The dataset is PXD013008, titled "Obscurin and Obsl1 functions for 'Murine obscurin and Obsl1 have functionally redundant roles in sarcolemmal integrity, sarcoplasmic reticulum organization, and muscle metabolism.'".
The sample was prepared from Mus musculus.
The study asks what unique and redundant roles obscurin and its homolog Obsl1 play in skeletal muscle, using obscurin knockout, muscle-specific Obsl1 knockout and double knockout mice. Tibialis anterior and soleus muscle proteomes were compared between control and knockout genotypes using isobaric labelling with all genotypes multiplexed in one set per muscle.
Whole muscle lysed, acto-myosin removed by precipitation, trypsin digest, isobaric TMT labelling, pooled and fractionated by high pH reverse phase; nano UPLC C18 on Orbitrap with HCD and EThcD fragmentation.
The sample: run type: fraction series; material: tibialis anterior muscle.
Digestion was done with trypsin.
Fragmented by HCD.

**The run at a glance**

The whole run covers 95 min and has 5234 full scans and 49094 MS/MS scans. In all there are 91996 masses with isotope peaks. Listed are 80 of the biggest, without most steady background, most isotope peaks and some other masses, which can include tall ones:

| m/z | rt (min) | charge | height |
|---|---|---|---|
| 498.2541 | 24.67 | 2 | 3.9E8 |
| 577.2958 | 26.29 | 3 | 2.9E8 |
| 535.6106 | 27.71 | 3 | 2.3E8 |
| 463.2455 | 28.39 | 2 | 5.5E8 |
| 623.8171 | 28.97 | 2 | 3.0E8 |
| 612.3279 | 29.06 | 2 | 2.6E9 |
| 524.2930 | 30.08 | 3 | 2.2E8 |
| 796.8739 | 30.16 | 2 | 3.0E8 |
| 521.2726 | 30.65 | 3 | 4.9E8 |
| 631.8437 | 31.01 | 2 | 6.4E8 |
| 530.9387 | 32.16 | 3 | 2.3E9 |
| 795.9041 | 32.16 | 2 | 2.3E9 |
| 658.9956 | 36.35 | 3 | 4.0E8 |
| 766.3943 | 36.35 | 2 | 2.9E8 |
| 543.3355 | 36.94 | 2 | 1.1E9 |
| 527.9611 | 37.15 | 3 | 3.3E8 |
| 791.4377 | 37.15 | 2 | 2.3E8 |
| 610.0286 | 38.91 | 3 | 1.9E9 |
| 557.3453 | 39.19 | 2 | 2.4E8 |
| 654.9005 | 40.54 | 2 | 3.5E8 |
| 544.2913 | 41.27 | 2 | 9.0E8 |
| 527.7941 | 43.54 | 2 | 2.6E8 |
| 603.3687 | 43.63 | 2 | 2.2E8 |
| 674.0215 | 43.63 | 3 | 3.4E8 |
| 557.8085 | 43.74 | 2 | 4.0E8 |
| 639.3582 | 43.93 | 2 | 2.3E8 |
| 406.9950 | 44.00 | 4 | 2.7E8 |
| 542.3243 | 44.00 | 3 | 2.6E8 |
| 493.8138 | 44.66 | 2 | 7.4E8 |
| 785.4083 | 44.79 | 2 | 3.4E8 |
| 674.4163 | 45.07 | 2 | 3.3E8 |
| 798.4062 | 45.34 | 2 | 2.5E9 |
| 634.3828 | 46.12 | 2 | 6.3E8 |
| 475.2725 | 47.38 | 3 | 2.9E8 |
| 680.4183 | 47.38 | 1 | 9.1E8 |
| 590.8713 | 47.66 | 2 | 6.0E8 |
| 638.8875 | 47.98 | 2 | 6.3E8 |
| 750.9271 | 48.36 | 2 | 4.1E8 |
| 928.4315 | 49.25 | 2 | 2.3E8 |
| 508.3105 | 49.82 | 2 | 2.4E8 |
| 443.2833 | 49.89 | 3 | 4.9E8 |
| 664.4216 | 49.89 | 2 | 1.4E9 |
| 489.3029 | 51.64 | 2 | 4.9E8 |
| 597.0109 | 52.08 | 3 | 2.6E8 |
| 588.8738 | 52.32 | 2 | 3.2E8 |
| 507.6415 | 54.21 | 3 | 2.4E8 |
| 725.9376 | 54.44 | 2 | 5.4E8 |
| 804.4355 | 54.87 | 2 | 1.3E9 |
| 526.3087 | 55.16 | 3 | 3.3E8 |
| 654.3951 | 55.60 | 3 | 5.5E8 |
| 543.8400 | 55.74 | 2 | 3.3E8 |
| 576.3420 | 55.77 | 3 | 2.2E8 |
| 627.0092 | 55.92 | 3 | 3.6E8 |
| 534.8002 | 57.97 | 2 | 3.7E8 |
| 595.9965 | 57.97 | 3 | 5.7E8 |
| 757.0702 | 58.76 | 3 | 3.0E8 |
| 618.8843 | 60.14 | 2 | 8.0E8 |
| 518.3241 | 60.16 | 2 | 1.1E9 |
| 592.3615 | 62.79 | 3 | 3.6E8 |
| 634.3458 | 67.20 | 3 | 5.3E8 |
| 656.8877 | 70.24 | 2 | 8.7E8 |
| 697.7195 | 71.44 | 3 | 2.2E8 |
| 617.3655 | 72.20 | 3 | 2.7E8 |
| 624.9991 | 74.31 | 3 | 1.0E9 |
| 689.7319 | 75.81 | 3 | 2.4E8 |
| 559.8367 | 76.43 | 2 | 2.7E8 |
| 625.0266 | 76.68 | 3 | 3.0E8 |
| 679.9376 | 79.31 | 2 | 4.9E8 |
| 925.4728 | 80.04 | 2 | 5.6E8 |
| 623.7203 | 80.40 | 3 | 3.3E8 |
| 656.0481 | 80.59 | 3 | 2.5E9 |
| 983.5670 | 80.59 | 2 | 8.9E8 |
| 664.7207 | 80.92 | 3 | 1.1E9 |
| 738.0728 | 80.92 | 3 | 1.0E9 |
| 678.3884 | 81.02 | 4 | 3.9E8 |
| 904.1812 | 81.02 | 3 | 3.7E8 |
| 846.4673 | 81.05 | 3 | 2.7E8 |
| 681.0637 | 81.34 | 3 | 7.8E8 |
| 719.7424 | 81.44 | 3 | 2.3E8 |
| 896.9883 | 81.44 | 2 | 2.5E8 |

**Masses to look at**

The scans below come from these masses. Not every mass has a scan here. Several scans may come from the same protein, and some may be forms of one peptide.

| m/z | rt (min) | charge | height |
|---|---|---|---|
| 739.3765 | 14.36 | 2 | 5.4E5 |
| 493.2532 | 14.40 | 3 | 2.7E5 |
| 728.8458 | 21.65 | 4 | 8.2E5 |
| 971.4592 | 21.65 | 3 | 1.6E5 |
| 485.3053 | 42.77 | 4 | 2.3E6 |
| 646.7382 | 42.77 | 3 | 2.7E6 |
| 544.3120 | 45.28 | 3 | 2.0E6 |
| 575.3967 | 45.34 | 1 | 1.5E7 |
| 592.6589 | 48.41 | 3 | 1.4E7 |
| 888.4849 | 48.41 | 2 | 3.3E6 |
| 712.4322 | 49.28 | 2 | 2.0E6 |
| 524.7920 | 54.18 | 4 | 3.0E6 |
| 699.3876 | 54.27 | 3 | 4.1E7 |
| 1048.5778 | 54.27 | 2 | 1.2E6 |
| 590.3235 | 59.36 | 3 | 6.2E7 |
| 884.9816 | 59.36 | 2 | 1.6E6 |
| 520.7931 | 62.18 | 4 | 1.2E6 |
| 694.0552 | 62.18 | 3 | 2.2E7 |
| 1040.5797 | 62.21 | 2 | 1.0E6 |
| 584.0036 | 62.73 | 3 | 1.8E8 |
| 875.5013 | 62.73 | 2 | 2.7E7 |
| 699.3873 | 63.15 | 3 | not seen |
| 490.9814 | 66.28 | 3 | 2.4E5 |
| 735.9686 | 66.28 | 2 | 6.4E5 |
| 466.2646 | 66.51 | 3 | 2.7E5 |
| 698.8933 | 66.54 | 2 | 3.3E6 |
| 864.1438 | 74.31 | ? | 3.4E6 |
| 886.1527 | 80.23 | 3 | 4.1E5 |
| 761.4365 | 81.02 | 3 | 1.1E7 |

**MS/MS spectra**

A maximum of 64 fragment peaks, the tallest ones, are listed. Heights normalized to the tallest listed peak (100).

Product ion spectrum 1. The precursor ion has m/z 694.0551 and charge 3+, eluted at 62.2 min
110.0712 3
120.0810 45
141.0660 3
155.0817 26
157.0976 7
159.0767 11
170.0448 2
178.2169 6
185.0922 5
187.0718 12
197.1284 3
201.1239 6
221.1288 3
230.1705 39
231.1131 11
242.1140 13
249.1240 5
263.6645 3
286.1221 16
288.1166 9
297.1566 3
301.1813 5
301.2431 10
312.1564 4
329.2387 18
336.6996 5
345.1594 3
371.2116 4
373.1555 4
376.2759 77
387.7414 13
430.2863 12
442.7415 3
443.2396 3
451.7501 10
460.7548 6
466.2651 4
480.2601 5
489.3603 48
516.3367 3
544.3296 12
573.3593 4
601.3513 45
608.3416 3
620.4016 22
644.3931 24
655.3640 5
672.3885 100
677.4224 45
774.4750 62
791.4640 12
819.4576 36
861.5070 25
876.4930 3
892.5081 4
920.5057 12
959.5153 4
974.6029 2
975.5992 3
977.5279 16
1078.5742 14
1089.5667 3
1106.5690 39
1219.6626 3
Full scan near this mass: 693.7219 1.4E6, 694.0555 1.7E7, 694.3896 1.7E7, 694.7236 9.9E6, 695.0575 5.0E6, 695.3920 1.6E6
Ions assigned: immonium F (120.08), int(TG-H2O) (141.07), int(PG) (155.08), int(SP-CO) (157.10), int(TG) (159.08), int(SP) (185.09), int(GE) (187.07), int(IS) (201.12), int(FT-CO) (221.13), cleaved tag (230.17), int(FT-H2O) (231.11), int(SPG) (242.11), int(FT) (249.12), int(PGM) (286.12), int(TGE) (288.12), a1 (301.24), b1 (329.24), int(SPGM) (373.16), y1 (376.28), y5^2+ (387.74), b2 (430.29), y2 (489.36), a3 (516.34), b3 (544.33), a4 (573.36), b4 (601.35), y3 (620.40), a5 (644.39), b5-NH3 (655.36), b5 (672.39), y4 (677.42), y5 (774.48), a6 (791.46), b6 (819.46), y6 (861.51), a7 (892.51), b7 (920.51), b8-H2O (959.52), b8 (977.53), a9 (1078.57), b9 (1106.57), b10 (1219.66)
Best candidate: [+229.1629]-VTNGAFTGEISPGMIK[+229.1629] (prob. 0.99)

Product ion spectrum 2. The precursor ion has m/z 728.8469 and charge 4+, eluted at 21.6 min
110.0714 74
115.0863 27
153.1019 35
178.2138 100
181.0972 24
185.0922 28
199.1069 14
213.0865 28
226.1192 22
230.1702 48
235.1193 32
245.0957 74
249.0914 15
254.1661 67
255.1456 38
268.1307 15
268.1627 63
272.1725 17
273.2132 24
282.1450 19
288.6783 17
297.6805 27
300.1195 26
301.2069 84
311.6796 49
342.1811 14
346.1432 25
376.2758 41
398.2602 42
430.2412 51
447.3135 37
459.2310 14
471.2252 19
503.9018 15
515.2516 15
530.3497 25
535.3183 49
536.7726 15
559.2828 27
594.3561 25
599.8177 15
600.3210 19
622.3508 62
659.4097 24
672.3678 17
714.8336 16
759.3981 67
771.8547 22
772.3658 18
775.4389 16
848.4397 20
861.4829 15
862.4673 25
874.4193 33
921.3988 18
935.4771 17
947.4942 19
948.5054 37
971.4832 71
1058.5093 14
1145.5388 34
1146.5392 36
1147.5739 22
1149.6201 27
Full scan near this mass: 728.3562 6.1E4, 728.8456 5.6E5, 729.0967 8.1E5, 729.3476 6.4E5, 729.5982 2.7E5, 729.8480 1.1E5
Ions assigned: immonium H (110.07), int(SP) (185.09), int(PD) (213.09), int(PQ) (226.12), cleaved tag (230.17), int(PH) (235.12), y2-NH3 (255.15), b3^2+ (268.16), y2 (272.17), a1 (273.21), int(SPD) (300.12), b1 (301.21), b4^2+ (311.68), y3-NH3 (342.18), b2 (398.26), y4 (430.24), b7-H2O^2+ (459.23), b3 (535.32), y5 (559.28), a4 (594.36), b4 (622.35), y6 (672.37), b12^2+ (714.83), y7 (759.40), b13^2+ (771.85), b6 (848.44), y8 (874.42), b7 (935.48), y9 (971.48), y10 (1058.51), y11 (1145.54), y11 iso1 (1146.54)
Best candidate: [+229.1629]-APHSPESPGHSDNPQSSPDSLEASPR (prob. 0.99)

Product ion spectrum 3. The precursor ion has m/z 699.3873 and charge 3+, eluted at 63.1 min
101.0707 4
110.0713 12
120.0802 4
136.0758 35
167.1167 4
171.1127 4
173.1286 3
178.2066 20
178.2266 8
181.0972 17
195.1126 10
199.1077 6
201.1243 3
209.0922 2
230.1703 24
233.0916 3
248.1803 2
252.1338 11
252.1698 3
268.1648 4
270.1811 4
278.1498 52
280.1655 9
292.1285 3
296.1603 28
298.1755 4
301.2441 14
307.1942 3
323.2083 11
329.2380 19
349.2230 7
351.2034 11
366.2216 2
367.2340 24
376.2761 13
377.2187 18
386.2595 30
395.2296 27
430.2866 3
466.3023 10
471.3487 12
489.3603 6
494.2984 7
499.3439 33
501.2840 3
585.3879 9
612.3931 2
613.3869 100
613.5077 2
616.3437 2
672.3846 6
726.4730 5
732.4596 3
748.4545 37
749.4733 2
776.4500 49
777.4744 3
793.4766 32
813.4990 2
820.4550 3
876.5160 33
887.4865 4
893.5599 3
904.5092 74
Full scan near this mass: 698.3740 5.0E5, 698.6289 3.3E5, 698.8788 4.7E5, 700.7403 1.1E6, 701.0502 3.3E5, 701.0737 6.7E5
Relative to scan 1, this peptide measures about 16.00 Da heavier. Recurring here: that scan's b1, b2, b5, y1 and y2.
Ions assigned: immonium F (120.08), cleaved tag (230.17), a1 (301.24), b1 (329.24), y1 (376.28), b2 (430.29), y2-H2O (471.35), y2 (489.36), b5 (672.38), y5-CH4SO (726.47), y6-CH4SO (813.50)
Best candidate: [+229.1629]-VTNGAFTGEISPGM[+15.9949]IK[+229.1629] (prob. 0.90)

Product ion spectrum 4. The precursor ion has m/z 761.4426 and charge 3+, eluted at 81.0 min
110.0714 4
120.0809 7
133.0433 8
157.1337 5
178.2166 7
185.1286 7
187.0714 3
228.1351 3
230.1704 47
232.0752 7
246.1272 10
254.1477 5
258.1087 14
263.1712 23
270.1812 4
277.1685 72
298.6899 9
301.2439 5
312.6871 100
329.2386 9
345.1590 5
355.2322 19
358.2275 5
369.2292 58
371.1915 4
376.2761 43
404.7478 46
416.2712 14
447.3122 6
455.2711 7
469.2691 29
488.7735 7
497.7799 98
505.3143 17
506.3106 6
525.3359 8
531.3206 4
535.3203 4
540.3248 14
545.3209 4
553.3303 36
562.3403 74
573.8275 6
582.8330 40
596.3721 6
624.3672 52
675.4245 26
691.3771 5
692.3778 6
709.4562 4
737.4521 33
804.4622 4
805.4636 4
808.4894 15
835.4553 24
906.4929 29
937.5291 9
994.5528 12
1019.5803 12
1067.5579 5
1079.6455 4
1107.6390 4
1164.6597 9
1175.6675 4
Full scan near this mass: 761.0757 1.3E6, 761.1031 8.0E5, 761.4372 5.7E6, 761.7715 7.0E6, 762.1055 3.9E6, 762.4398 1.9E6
Ions assigned: immonium H (110.07), immonium C(cam) (133.04), int(AL-CO) (157.13), int(AL) (185.13), int(EG) (187.07), int(GLG) (228.14), cleaved tag (230.17), int(AC[+57.0215]) (232.08), int(AEG) (258.11), int(LGV) (270.18), b3^2+ (277.17), a1 (301.24), b4^2+ (312.69), b1 (329.24), int(IAC[+57.0215]) (345.16), b5^2+ (369.23), int(LAEG) (371.19), y1 (376.28), b6^2+ (404.75), b2 (416.27), b7^2+ (469.27), b8-H2O^2+ (488.77), b8^2+ (497.78), y2 (505.31), a3 (525.34), b3-H2O (535.32), b3 (553.33), y3 (562.34), b10-H2O^2+ (573.83), b10^2+ (582.83), a4 (596.37), b4 (624.37), y4 (675.42), a5 (709.46), b5 (737.45), b6 (808.49), y5 (835.46), y6 (906.49), b7 (937.53), b8 (994.55), y7 (1019.58), a9 (1079.65), b9 (1107.64), b10 (1164.66), y9 (1175.67)
Best candidate: [+229.1629]-VSHALAEGLGVIAC[+57.0215]IGEK[+229.1629] (prob. 0.90)

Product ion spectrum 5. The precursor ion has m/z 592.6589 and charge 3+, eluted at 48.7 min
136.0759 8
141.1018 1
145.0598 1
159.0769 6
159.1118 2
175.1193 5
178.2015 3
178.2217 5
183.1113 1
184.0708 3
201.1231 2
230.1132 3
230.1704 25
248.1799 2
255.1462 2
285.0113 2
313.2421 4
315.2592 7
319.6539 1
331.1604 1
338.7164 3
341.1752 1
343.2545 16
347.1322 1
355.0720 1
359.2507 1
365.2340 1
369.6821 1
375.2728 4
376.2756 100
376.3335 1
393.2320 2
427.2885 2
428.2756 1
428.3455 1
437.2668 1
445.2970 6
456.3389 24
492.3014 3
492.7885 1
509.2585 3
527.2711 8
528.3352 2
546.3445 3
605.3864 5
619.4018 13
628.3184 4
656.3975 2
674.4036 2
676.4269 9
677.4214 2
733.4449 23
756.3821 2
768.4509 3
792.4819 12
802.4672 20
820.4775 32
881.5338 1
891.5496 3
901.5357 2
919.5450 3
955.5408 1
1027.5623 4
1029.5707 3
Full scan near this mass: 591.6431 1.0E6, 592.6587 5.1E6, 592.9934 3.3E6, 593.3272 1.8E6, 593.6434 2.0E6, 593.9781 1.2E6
Ions assigned: immonium Y (136.08), int(GS) (145.06), int(TG) (159.08), int(VT-H2O) (183.11), int(VT) (201.12), int(TGA) (230.11), cleaved tag (230.17), a1 (315.26), int(TGAT) (331.16), y4-H2O^2+ (341.18), b1 (343.25), y1-NH3 (359.25), y1 (376.28), a2 (428.35), b2 (456.34), y2-H2O (509.26), y2 (527.27), b3 (619.40), y3 (628.32), b4 (676.43), b5 (733.44), y5 (756.38), a6 (792.48), b6-H2O (802.47), b6 (820.48), a7 (891.55), b7-H2O (901.54), b7 (919.55)
Best candidate: [+229.1629]-IIYGGSVTGATC[+47.9847]K[+229.1629] (prob. 0.90)

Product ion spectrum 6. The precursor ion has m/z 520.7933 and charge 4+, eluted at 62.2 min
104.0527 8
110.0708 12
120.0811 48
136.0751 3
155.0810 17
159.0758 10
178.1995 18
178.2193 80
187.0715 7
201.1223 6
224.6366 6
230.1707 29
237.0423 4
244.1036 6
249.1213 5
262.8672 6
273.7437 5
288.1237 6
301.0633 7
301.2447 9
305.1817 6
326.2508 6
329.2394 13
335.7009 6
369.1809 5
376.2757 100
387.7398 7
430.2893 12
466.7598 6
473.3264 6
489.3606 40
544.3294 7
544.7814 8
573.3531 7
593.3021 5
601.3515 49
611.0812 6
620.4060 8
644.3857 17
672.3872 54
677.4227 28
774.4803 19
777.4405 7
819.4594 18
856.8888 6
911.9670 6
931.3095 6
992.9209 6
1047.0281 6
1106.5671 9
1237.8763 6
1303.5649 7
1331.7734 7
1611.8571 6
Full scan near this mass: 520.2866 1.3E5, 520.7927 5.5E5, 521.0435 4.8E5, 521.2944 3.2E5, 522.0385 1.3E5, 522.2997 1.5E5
Same neutral mass as scan 1, at another charge and at about the same time. Recurring here: scan 1's b6, b9, y1, y2, y3, y4, y5 and y5^2+.
Ions assigned: immonium M (104.05), immonium F (120.08), int(PG) (155.08), int(TG) (159.08), int(GE) (187.07), int(IS) (201.12), cleaved tag (230.17), int(FT) (249.12), a1 (301.24), b1 (329.24), y1 (376.28), y5^2+ (387.74), b2 (430.29), y2 (489.36), b3 (544.33), a4 (573.35), b4 (601.35), y3 (620.41), b5 (672.39), y4 (677.42), y5 (774.48), b6 (819.46), b9 (1106.57)
Best candidate: [+229.1629]-VTNGAFTGEISPGMIK[+229.1629] (prob. 0.99)

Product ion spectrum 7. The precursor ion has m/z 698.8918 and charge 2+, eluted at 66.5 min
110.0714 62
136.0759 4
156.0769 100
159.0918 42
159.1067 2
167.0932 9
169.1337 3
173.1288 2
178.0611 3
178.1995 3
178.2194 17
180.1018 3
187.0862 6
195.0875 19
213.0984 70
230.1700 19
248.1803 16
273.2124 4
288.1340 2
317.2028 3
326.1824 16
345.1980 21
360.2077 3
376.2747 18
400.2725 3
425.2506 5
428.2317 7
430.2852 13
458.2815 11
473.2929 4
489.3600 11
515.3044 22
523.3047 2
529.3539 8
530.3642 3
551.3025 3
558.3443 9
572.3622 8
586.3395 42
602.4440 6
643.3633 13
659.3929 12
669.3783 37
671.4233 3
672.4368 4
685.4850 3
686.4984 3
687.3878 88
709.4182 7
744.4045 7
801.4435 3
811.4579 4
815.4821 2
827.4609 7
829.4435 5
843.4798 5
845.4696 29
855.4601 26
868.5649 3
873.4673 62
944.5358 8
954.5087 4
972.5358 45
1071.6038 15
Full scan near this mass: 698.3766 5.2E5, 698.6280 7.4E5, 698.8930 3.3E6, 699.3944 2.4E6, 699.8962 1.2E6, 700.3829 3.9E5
Ions assigned: immonium H (110.07), y1 (156.08), immonium W (159.09), y2-H2O (195.09), y2 (213.10), cleaved tag (230.17), int(TW) (288.13), a1 (317.20), y3 (326.18), b1 (345.20), y4 (425.25), a2 (430.29), b2 (458.28), b3 (515.30), a4 (558.34), b4 (586.34), a5 (659.39), b5-H2O (669.38), b5 (687.39), a6 (845.47), b6-H2O (855.46), b6 (873.47), a7 (944.54), b7 (972.54), b8 (1071.60)
Best candidate: [+229.1629]-DLGATWVVLGH (prob. 0.99)

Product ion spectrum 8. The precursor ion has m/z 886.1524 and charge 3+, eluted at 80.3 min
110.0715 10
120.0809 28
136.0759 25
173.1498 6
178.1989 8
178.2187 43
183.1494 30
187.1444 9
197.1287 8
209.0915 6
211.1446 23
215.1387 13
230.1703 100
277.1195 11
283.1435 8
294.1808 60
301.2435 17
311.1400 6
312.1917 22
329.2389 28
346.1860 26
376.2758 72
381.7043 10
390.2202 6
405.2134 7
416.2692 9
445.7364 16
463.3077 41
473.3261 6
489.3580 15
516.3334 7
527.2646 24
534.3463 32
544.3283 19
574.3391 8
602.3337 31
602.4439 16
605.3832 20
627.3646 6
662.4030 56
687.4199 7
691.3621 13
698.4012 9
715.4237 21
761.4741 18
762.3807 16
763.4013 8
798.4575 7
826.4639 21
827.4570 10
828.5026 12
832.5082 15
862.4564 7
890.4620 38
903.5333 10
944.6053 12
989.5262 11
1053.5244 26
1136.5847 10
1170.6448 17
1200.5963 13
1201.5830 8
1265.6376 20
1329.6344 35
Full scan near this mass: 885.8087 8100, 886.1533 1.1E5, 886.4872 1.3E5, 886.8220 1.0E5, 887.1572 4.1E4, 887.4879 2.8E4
Ions assigned: immonium F (120.08), immonium Y (136.08), int(PL-CO) (183.15), int(LT-CO) (187.14), int(LT-H2O) (197.13), int(PL) (211.14), int(LT) (215.14), cleaved tag (230.17), int(FE) (277.12), int(YF-CO) (283.14), int(PLT-H2O) (294.18), a1 (301.24), int(YF) (311.14), int(PLT) (312.19), b1 (329.24), y1 (376.28), b2 (416.27), y2 (463.31), a3 (516.33), y3 (534.35), b3 (544.33), y4 (605.38), b4-CH4SO (627.36), y5 (662.40), b4 (691.36), b5-CH4SO (698.40), y6 (761.47), b6-CH4SO (826.46), y7 (832.51), b6 (890.46), b7-CH4SO (989.53), b7 (1053.52), b8 (1200.60), b9-CH4SO (1265.64), b9 (1329.63)
Best candidate: [+229.1629]-VSQM[+15.9949]AQYFEPLTLAAVGAASK[+229.1629] (prob. 0.99)

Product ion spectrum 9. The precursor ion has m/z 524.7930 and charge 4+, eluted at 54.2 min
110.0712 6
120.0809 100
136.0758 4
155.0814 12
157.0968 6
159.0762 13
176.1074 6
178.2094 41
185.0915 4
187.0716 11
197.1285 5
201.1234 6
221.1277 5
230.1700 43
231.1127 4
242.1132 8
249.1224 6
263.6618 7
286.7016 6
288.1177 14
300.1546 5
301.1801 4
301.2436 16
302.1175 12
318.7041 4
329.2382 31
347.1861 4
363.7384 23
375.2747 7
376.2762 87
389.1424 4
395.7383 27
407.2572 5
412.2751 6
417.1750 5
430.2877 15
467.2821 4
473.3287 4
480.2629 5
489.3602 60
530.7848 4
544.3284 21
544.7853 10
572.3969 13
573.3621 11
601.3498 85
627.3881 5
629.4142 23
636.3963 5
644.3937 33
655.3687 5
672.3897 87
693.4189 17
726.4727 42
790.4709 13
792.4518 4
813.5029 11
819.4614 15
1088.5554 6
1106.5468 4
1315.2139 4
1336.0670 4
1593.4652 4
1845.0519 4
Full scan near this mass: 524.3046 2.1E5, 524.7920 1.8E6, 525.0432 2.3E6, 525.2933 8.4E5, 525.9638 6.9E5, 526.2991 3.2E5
The same neutral mass as scan 3, in a different charge state, but 9 min earlier. Shared peaks include that scan's b1, b2, b5, y1 and y2.
Ions assigned: immonium F (120.08), int(PG) (155.08), int(SP-CO) (157.10), int(TG) (159.08), int(SP) (185.09), int(GE) (187.07), int(IS) (201.12), int(FT-CO) (221.13), cleaved tag (230.17), int(FT-H2O) (231.11), int(SPG) (242.11), int(FT) (249.12), y3-CH4SO^2+ (286.70), int(TGE) (288.12), int(GEI) (300.15), a1 (301.24), int(PGM[+15.9949]) (302.12), y3^2+ (318.70), b1 (329.24), y5-CH4SO^2+ (363.74), y1 (376.28), y5^2+ (395.74), b2-H2O (412.28), b2 (430.29), y2 (489.36), b3 (544.33), y3-CH4SO (572.40), b4 (601.35), y3 (636.40), a5 (644.39), b5-NH3 (655.37), b5 (672.39), y4 (693.42), y5-CH4SO (726.47), y5 (790.47), y6-CH4SO (813.50), b6 (819.46), b9-H2O (1088.56)
Best candidate: [+229.1629]-VTNGAFTGEISPGM[+15.9949]IK[+229.1629] (prob. 0.99)

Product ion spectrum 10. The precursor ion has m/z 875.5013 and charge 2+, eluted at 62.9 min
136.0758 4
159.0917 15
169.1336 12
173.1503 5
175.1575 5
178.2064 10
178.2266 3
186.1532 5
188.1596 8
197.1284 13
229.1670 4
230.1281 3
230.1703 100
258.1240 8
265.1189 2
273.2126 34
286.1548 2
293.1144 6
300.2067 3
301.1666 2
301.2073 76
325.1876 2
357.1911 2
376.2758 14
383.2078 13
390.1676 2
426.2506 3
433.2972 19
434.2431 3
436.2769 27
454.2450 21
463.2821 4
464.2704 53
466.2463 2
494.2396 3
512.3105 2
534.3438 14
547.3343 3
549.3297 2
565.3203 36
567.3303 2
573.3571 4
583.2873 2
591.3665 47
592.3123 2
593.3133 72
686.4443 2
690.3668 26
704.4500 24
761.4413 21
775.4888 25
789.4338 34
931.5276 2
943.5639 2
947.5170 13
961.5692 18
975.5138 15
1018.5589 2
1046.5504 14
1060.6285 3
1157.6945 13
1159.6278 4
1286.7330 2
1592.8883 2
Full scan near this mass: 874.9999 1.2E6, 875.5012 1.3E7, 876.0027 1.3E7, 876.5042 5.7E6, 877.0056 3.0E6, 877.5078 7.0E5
Ions assigned: immonium Y (136.08), immonium W (159.09), int(PV-CO) (169.13), int(PV) (197.13), int(WA-CO) (230.13), cleaved tag (230.17), int(WA) (258.12), int(YE-CO) (265.12), a1 (273.21), int(VW) (286.15), int(YE) (293.11), b1 (301.21), int(VWA) (357.19), y1 (376.28), int(PVW) (383.21), int(YEP) (390.17), y2 (433.30), a2 (436.28), int(PVWA) (454.25), b2 (464.27), y3 (534.34), a3 (565.32), int(PVWAI) (567.33), y4-H2O (573.36), y4 (591.37), b3 (593.31), y5-H2O (686.44), b4 (690.37), y5 (704.45), a5 (761.44), y6 (775.49), b5 (789.43), y7-H2O (943.56), a6 (947.52), y7 (961.57), b6 (975.51), a7 (1018.56), b7 (1046.55), y8 (1060.63), y9 (1157.69), b8 (1159.63), y10 (1286.73)
Best candidate: [+229.1629]-AYEPVWAIGTGK[+229.1629] (prob. 0.99)

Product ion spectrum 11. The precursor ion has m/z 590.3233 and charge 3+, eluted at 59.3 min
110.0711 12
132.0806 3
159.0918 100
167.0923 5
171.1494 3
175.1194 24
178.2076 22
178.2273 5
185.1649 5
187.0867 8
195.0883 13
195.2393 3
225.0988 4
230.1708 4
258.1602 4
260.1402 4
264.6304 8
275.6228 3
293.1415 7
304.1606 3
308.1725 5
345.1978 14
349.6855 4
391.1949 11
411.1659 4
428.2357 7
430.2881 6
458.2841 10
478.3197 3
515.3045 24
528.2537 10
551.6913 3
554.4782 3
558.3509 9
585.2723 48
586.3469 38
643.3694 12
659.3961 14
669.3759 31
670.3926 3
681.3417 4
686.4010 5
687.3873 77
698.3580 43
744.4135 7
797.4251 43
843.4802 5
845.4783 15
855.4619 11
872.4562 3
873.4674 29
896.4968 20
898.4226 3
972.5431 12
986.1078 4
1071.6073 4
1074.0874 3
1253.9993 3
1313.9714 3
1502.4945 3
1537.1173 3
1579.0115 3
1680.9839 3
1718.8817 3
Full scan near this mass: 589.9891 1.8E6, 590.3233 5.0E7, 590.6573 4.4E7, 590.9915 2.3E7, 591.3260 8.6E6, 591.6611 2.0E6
Against scan 7, this peptide measures about 372.18 Da heavier. Recurring here: that scan's b1, b2, b3, b4, b5, b6, b7 and b8. Shifted by that mass: that scan's y1 to 528.25 (y4 here), y2 to 585.27 (y5 here), y3 to 698.36 (y6 here), y4 to 797.43 (y7 here).
Ions assigned: immonium H (110.07), immonium W (159.09), int(GH-CO) (167.09), y1 (175.12), int(GH) (195.09), int(HS) (225.10), cleaved tag (230.17), y4^2+ (264.63), y5^2+ (293.14), y2 (304.16), int(LGH) (308.17), b1 (345.20), y6^2+ (349.69), y3 (391.19), int(GHSE) (411.17), a2 (430.29), b2 (458.28), b3 (515.30), y4 (528.25), y5 (585.27), b4 (586.35), a5 (659.40), b5-H2O (669.38), b5 (687.39), y6 (698.36), y7 (797.43), a6 (845.48), b6-H2O (855.46), b6 (873.47), y8 (896.50), b7 (972.54), b8 (1071.61)
Best candidate: [+229.1629]-DLGATWVVLGHSER (prob. 0.99)

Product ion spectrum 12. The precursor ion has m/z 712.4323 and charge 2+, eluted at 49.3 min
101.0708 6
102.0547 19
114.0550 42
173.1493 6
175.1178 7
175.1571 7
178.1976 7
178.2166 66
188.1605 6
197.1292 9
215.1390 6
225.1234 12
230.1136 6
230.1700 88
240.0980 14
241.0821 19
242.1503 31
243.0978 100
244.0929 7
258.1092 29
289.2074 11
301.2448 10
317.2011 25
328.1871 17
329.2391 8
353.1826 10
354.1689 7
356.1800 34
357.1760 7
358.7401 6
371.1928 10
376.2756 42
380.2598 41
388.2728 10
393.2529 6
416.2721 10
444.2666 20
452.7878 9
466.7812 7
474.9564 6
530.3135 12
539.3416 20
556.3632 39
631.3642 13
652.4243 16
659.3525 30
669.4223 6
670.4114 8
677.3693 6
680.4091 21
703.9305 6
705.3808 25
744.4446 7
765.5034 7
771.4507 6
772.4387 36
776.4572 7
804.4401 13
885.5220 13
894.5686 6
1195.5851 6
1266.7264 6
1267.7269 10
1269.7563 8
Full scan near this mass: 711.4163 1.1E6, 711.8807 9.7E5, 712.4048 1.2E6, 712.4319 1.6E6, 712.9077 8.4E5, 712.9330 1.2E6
Ions assigned: immonium E (102.05), cleaved tag (230.17), a1 (289.21), b1 (317.20), int(NEL) (357.18), y1 (376.28), a2 (388.27), b2 (416.27), b3 (530.31), y2 (539.34), a4 (631.36), y3 (652.42), b4 (659.35), precursor-NH3^2+ (703.93), a5 (744.44), y4 (765.50), b5 (772.44), b6 (885.52)
Best candidate: [+229.1629]-SVNELIYK[+229.1629] (prob. 0.99)

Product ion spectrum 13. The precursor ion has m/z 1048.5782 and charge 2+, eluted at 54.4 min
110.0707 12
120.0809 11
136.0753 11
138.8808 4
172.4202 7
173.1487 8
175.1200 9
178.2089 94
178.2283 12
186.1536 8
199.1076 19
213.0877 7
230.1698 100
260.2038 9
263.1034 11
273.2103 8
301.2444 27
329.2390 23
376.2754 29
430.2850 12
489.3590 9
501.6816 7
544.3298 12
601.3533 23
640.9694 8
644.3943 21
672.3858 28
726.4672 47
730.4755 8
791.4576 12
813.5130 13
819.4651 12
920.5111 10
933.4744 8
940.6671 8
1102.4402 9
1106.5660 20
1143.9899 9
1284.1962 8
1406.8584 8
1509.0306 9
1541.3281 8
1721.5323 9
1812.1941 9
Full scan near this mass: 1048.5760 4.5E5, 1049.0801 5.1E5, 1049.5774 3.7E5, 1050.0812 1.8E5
The same neutral mass as scan 9, at another charge and at about the same time. Recurring here: that scan's b1, b2, b3, b4, b5, b6, y1 and y2.
Ions assigned: immonium F (120.08), cleaved tag (230.17), a1 (301.24), b1 (329.24), y1 (376.28), b2 (430.29), y2 (489.36), b3 (544.33), b4 (601.35), a5 (644.39), b5 (672.39), y5-CH4SO (726.47), a6 (791.46), b6 (819.47), b7 (920.51), b9 (1106.57)
Best candidate: [+229.1629]-VTNGAFTGEISPGM[+15.9949]IK[+229.1629] (prob. 0.98)

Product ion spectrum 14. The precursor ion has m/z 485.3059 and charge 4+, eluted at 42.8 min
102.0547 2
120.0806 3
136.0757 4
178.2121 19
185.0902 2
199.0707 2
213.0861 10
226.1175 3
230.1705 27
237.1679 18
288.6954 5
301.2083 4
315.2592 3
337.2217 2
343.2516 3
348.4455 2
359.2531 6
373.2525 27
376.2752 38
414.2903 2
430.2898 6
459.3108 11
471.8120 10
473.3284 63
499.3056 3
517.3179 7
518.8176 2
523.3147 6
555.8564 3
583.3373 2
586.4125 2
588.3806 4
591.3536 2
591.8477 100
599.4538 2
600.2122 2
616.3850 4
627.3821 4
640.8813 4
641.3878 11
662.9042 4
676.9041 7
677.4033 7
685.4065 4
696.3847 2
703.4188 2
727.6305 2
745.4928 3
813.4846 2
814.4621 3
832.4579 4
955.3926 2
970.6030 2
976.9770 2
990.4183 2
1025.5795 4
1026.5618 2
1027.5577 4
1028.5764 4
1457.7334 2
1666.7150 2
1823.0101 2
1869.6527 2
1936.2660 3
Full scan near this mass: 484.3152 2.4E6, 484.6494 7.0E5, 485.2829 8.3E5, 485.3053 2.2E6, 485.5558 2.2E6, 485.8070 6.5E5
Ions assigned: int(PD-CO) (185.09), int(PD) (213.09), int(PQ) (226.12), cleaved tag (230.17), y2^2+ (237.17), b1 (301.21), y1-NH3 (359.25), b3^2+ (373.25), y1 (376.28), y2 (473.33), b7-NH3^2+ (583.34), y3 (586.41), b7^2+ (591.85), b8^2+ (641.39), b9^2+ (676.90), b9^2+ iso1 (677.40), b3 (745.49), b5 (970.60)
Best candidate: [+229.1629]-ASK[+229.1629]PQPDVALPK[+229.1629] (prob. 0.99)

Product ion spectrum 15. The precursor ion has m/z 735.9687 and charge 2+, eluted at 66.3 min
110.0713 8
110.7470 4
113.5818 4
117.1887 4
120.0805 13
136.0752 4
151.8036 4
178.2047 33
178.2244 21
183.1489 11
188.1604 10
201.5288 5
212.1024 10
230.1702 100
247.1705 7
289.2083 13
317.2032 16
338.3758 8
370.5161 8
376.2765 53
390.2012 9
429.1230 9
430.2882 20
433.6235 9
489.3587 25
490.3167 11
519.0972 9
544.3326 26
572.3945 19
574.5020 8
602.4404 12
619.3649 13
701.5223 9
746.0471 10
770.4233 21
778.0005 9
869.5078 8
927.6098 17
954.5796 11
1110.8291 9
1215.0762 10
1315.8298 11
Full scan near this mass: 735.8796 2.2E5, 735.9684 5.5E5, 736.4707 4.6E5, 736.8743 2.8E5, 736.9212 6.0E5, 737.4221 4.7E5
Ions assigned: cleaved tag (230.17), a1 (289.21), b1 (317.20), y1 (376.28), b2 (430.29), y2 (489.36), b3 (544.33), y3 (602.44), y4 (701.52), b5 (770.42), b6 (869.51), y6 (927.61)
Best candidate: [+229.1629]-SLNPEVLLK[+229.1629] (prob. 0.99)

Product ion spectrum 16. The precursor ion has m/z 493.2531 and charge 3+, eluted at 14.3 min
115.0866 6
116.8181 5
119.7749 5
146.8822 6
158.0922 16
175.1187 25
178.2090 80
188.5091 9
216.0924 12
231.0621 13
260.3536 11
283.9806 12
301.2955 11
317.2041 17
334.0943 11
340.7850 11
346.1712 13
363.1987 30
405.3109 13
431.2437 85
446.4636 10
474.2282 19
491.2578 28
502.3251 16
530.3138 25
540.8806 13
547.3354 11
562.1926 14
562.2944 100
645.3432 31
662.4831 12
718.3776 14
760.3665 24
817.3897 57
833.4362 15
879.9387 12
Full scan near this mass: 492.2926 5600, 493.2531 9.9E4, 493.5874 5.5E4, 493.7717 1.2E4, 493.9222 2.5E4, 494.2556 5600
Ions assigned: y1-NH3 (158.09), y1 (175.12), int(N[+0.9840]D) (231.06), b1 (317.20), y3-NH3 (346.17), y3 (363.20), b2 (431.24), y4-NH3 (474.23), y4 (491.26), b3 (530.31), y5 (562.29), b4 (645.34), y7 (718.38), b5 (760.37), b6 (817.39)
Best candidate: [+229.1629]-SNVN[+0.9840]DGVAQSTR (prob. 0.99)

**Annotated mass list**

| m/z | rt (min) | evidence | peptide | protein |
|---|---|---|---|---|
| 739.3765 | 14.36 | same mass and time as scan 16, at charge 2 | [+229.1629]-SNVN[+0.9840]DGVAQSTR | Tpi1 |
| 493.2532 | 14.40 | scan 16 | [+229.1629]-SNVN[+0.9840]DGVAQSTR | Tpi1 |
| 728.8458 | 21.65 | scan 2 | [+229.1629]-APHSPESPGHSDNPQSSPDSLEASPR | Perm1 |
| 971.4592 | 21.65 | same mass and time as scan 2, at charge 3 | [+229.1629]-APHSPESPGHSDNPQSSPDSLEASPR | Perm1 |
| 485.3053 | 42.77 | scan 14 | [+229.1629]-ASK[+229.1629]PQPDVALPK[+229.1629] | Perm1 |
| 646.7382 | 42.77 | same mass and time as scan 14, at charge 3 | [+229.1629]-ASK[+229.1629]PQPDVALPK[+229.1629] | Perm1 |
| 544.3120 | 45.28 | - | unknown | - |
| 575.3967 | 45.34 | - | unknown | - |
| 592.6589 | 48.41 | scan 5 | [+229.1629]-IIYGGSVTGATC[+47.9847]K[+229.1629] | Tpi1 |
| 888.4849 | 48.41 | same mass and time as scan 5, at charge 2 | [+229.1629]-IIYGGSVTGATC[+47.9847]K[+229.1629] | Tpi1 |
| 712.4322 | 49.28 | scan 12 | [+229.1629]-SVNELIYK[+229.1629] | Rpl7 |
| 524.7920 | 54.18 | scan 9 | [+229.1629]-VTNGAFTGEISPGM[+15.9949]IK[+229.1629] | Tpi1 |
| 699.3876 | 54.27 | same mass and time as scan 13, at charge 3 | [+229.1629]-VTNGAFTGEISPGM[+15.9949]IK[+229.1629] | Tpi1 |
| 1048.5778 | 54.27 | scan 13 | [+229.1629]-VTNGAFTGEISPGM[+15.9949]IK[+229.1629] | Tpi1 |
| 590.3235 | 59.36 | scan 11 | [+229.1629]-DLGATWVVLGHSER | Tpi1 |
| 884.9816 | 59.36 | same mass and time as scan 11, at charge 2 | [+229.1629]-DLGATWVVLGHSER | Tpi1 |
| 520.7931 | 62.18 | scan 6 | [+229.1629]-VTNGAFTGEISPGMIK[+229.1629] | Tpi1 |
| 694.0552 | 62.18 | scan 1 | [+229.1629]-VTNGAFTGEISPGMIK[+229.1629] | Tpi1 |
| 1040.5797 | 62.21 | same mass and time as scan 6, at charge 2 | [+229.1629]-VTNGAFTGEISPGMIK[+229.1629] | Tpi1 |
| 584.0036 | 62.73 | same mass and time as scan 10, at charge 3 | [+229.1629]-AYEPVWAIGTGK[+229.1629] | Tpi1 |
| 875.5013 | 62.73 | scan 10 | [+229.1629]-AYEPVWAIGTGK[+229.1629] | Tpi1 |
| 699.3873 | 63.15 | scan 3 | [+229.1629]-VTNGAFTGEISPGM[+15.9949]IK[+229.1629] | Tpi1 |
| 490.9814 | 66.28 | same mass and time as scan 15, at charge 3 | [+229.1629]-SLNPEVLLK[+229.1629] | Bcl2l13 |
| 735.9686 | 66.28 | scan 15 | [+229.1629]-SLNPEVLLK[+229.1629] | Bcl2l13 |
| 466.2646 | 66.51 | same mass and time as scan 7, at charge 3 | [+229.1629]-DLGATWVVLGH | Tpi1 |
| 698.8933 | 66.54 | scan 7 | [+229.1629]-DLGATWVVLGH | Tpi1 |
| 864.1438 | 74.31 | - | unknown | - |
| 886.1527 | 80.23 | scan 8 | [+229.1629]-VSQM[+15.9949]AQYFEPLTLAAVGAASK[+229.1629] | Tln1 |
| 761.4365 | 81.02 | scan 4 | [+229.1629]-VSHALAEGLGVIAC[+57.0215]IGEK[+229.1629] | Tpi1 |

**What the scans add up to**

- Scans 1, 3, 4, 5, 6, 7, 9, 10, 11, 13 and 16: 7 peptides of Triosephosphate isomerase (Tpi1, P17751). These scans cover residues 70-99, 114-131, 164-175 and 195-219 of its 249 residues.
- Scans 2 and 14: 2 peptides of PGC-1 and ERR-induced regulator in muscle protein 1 (Perm1, Q149B8). These scans cover residues 153-178 and 296-307 of its 807 residues.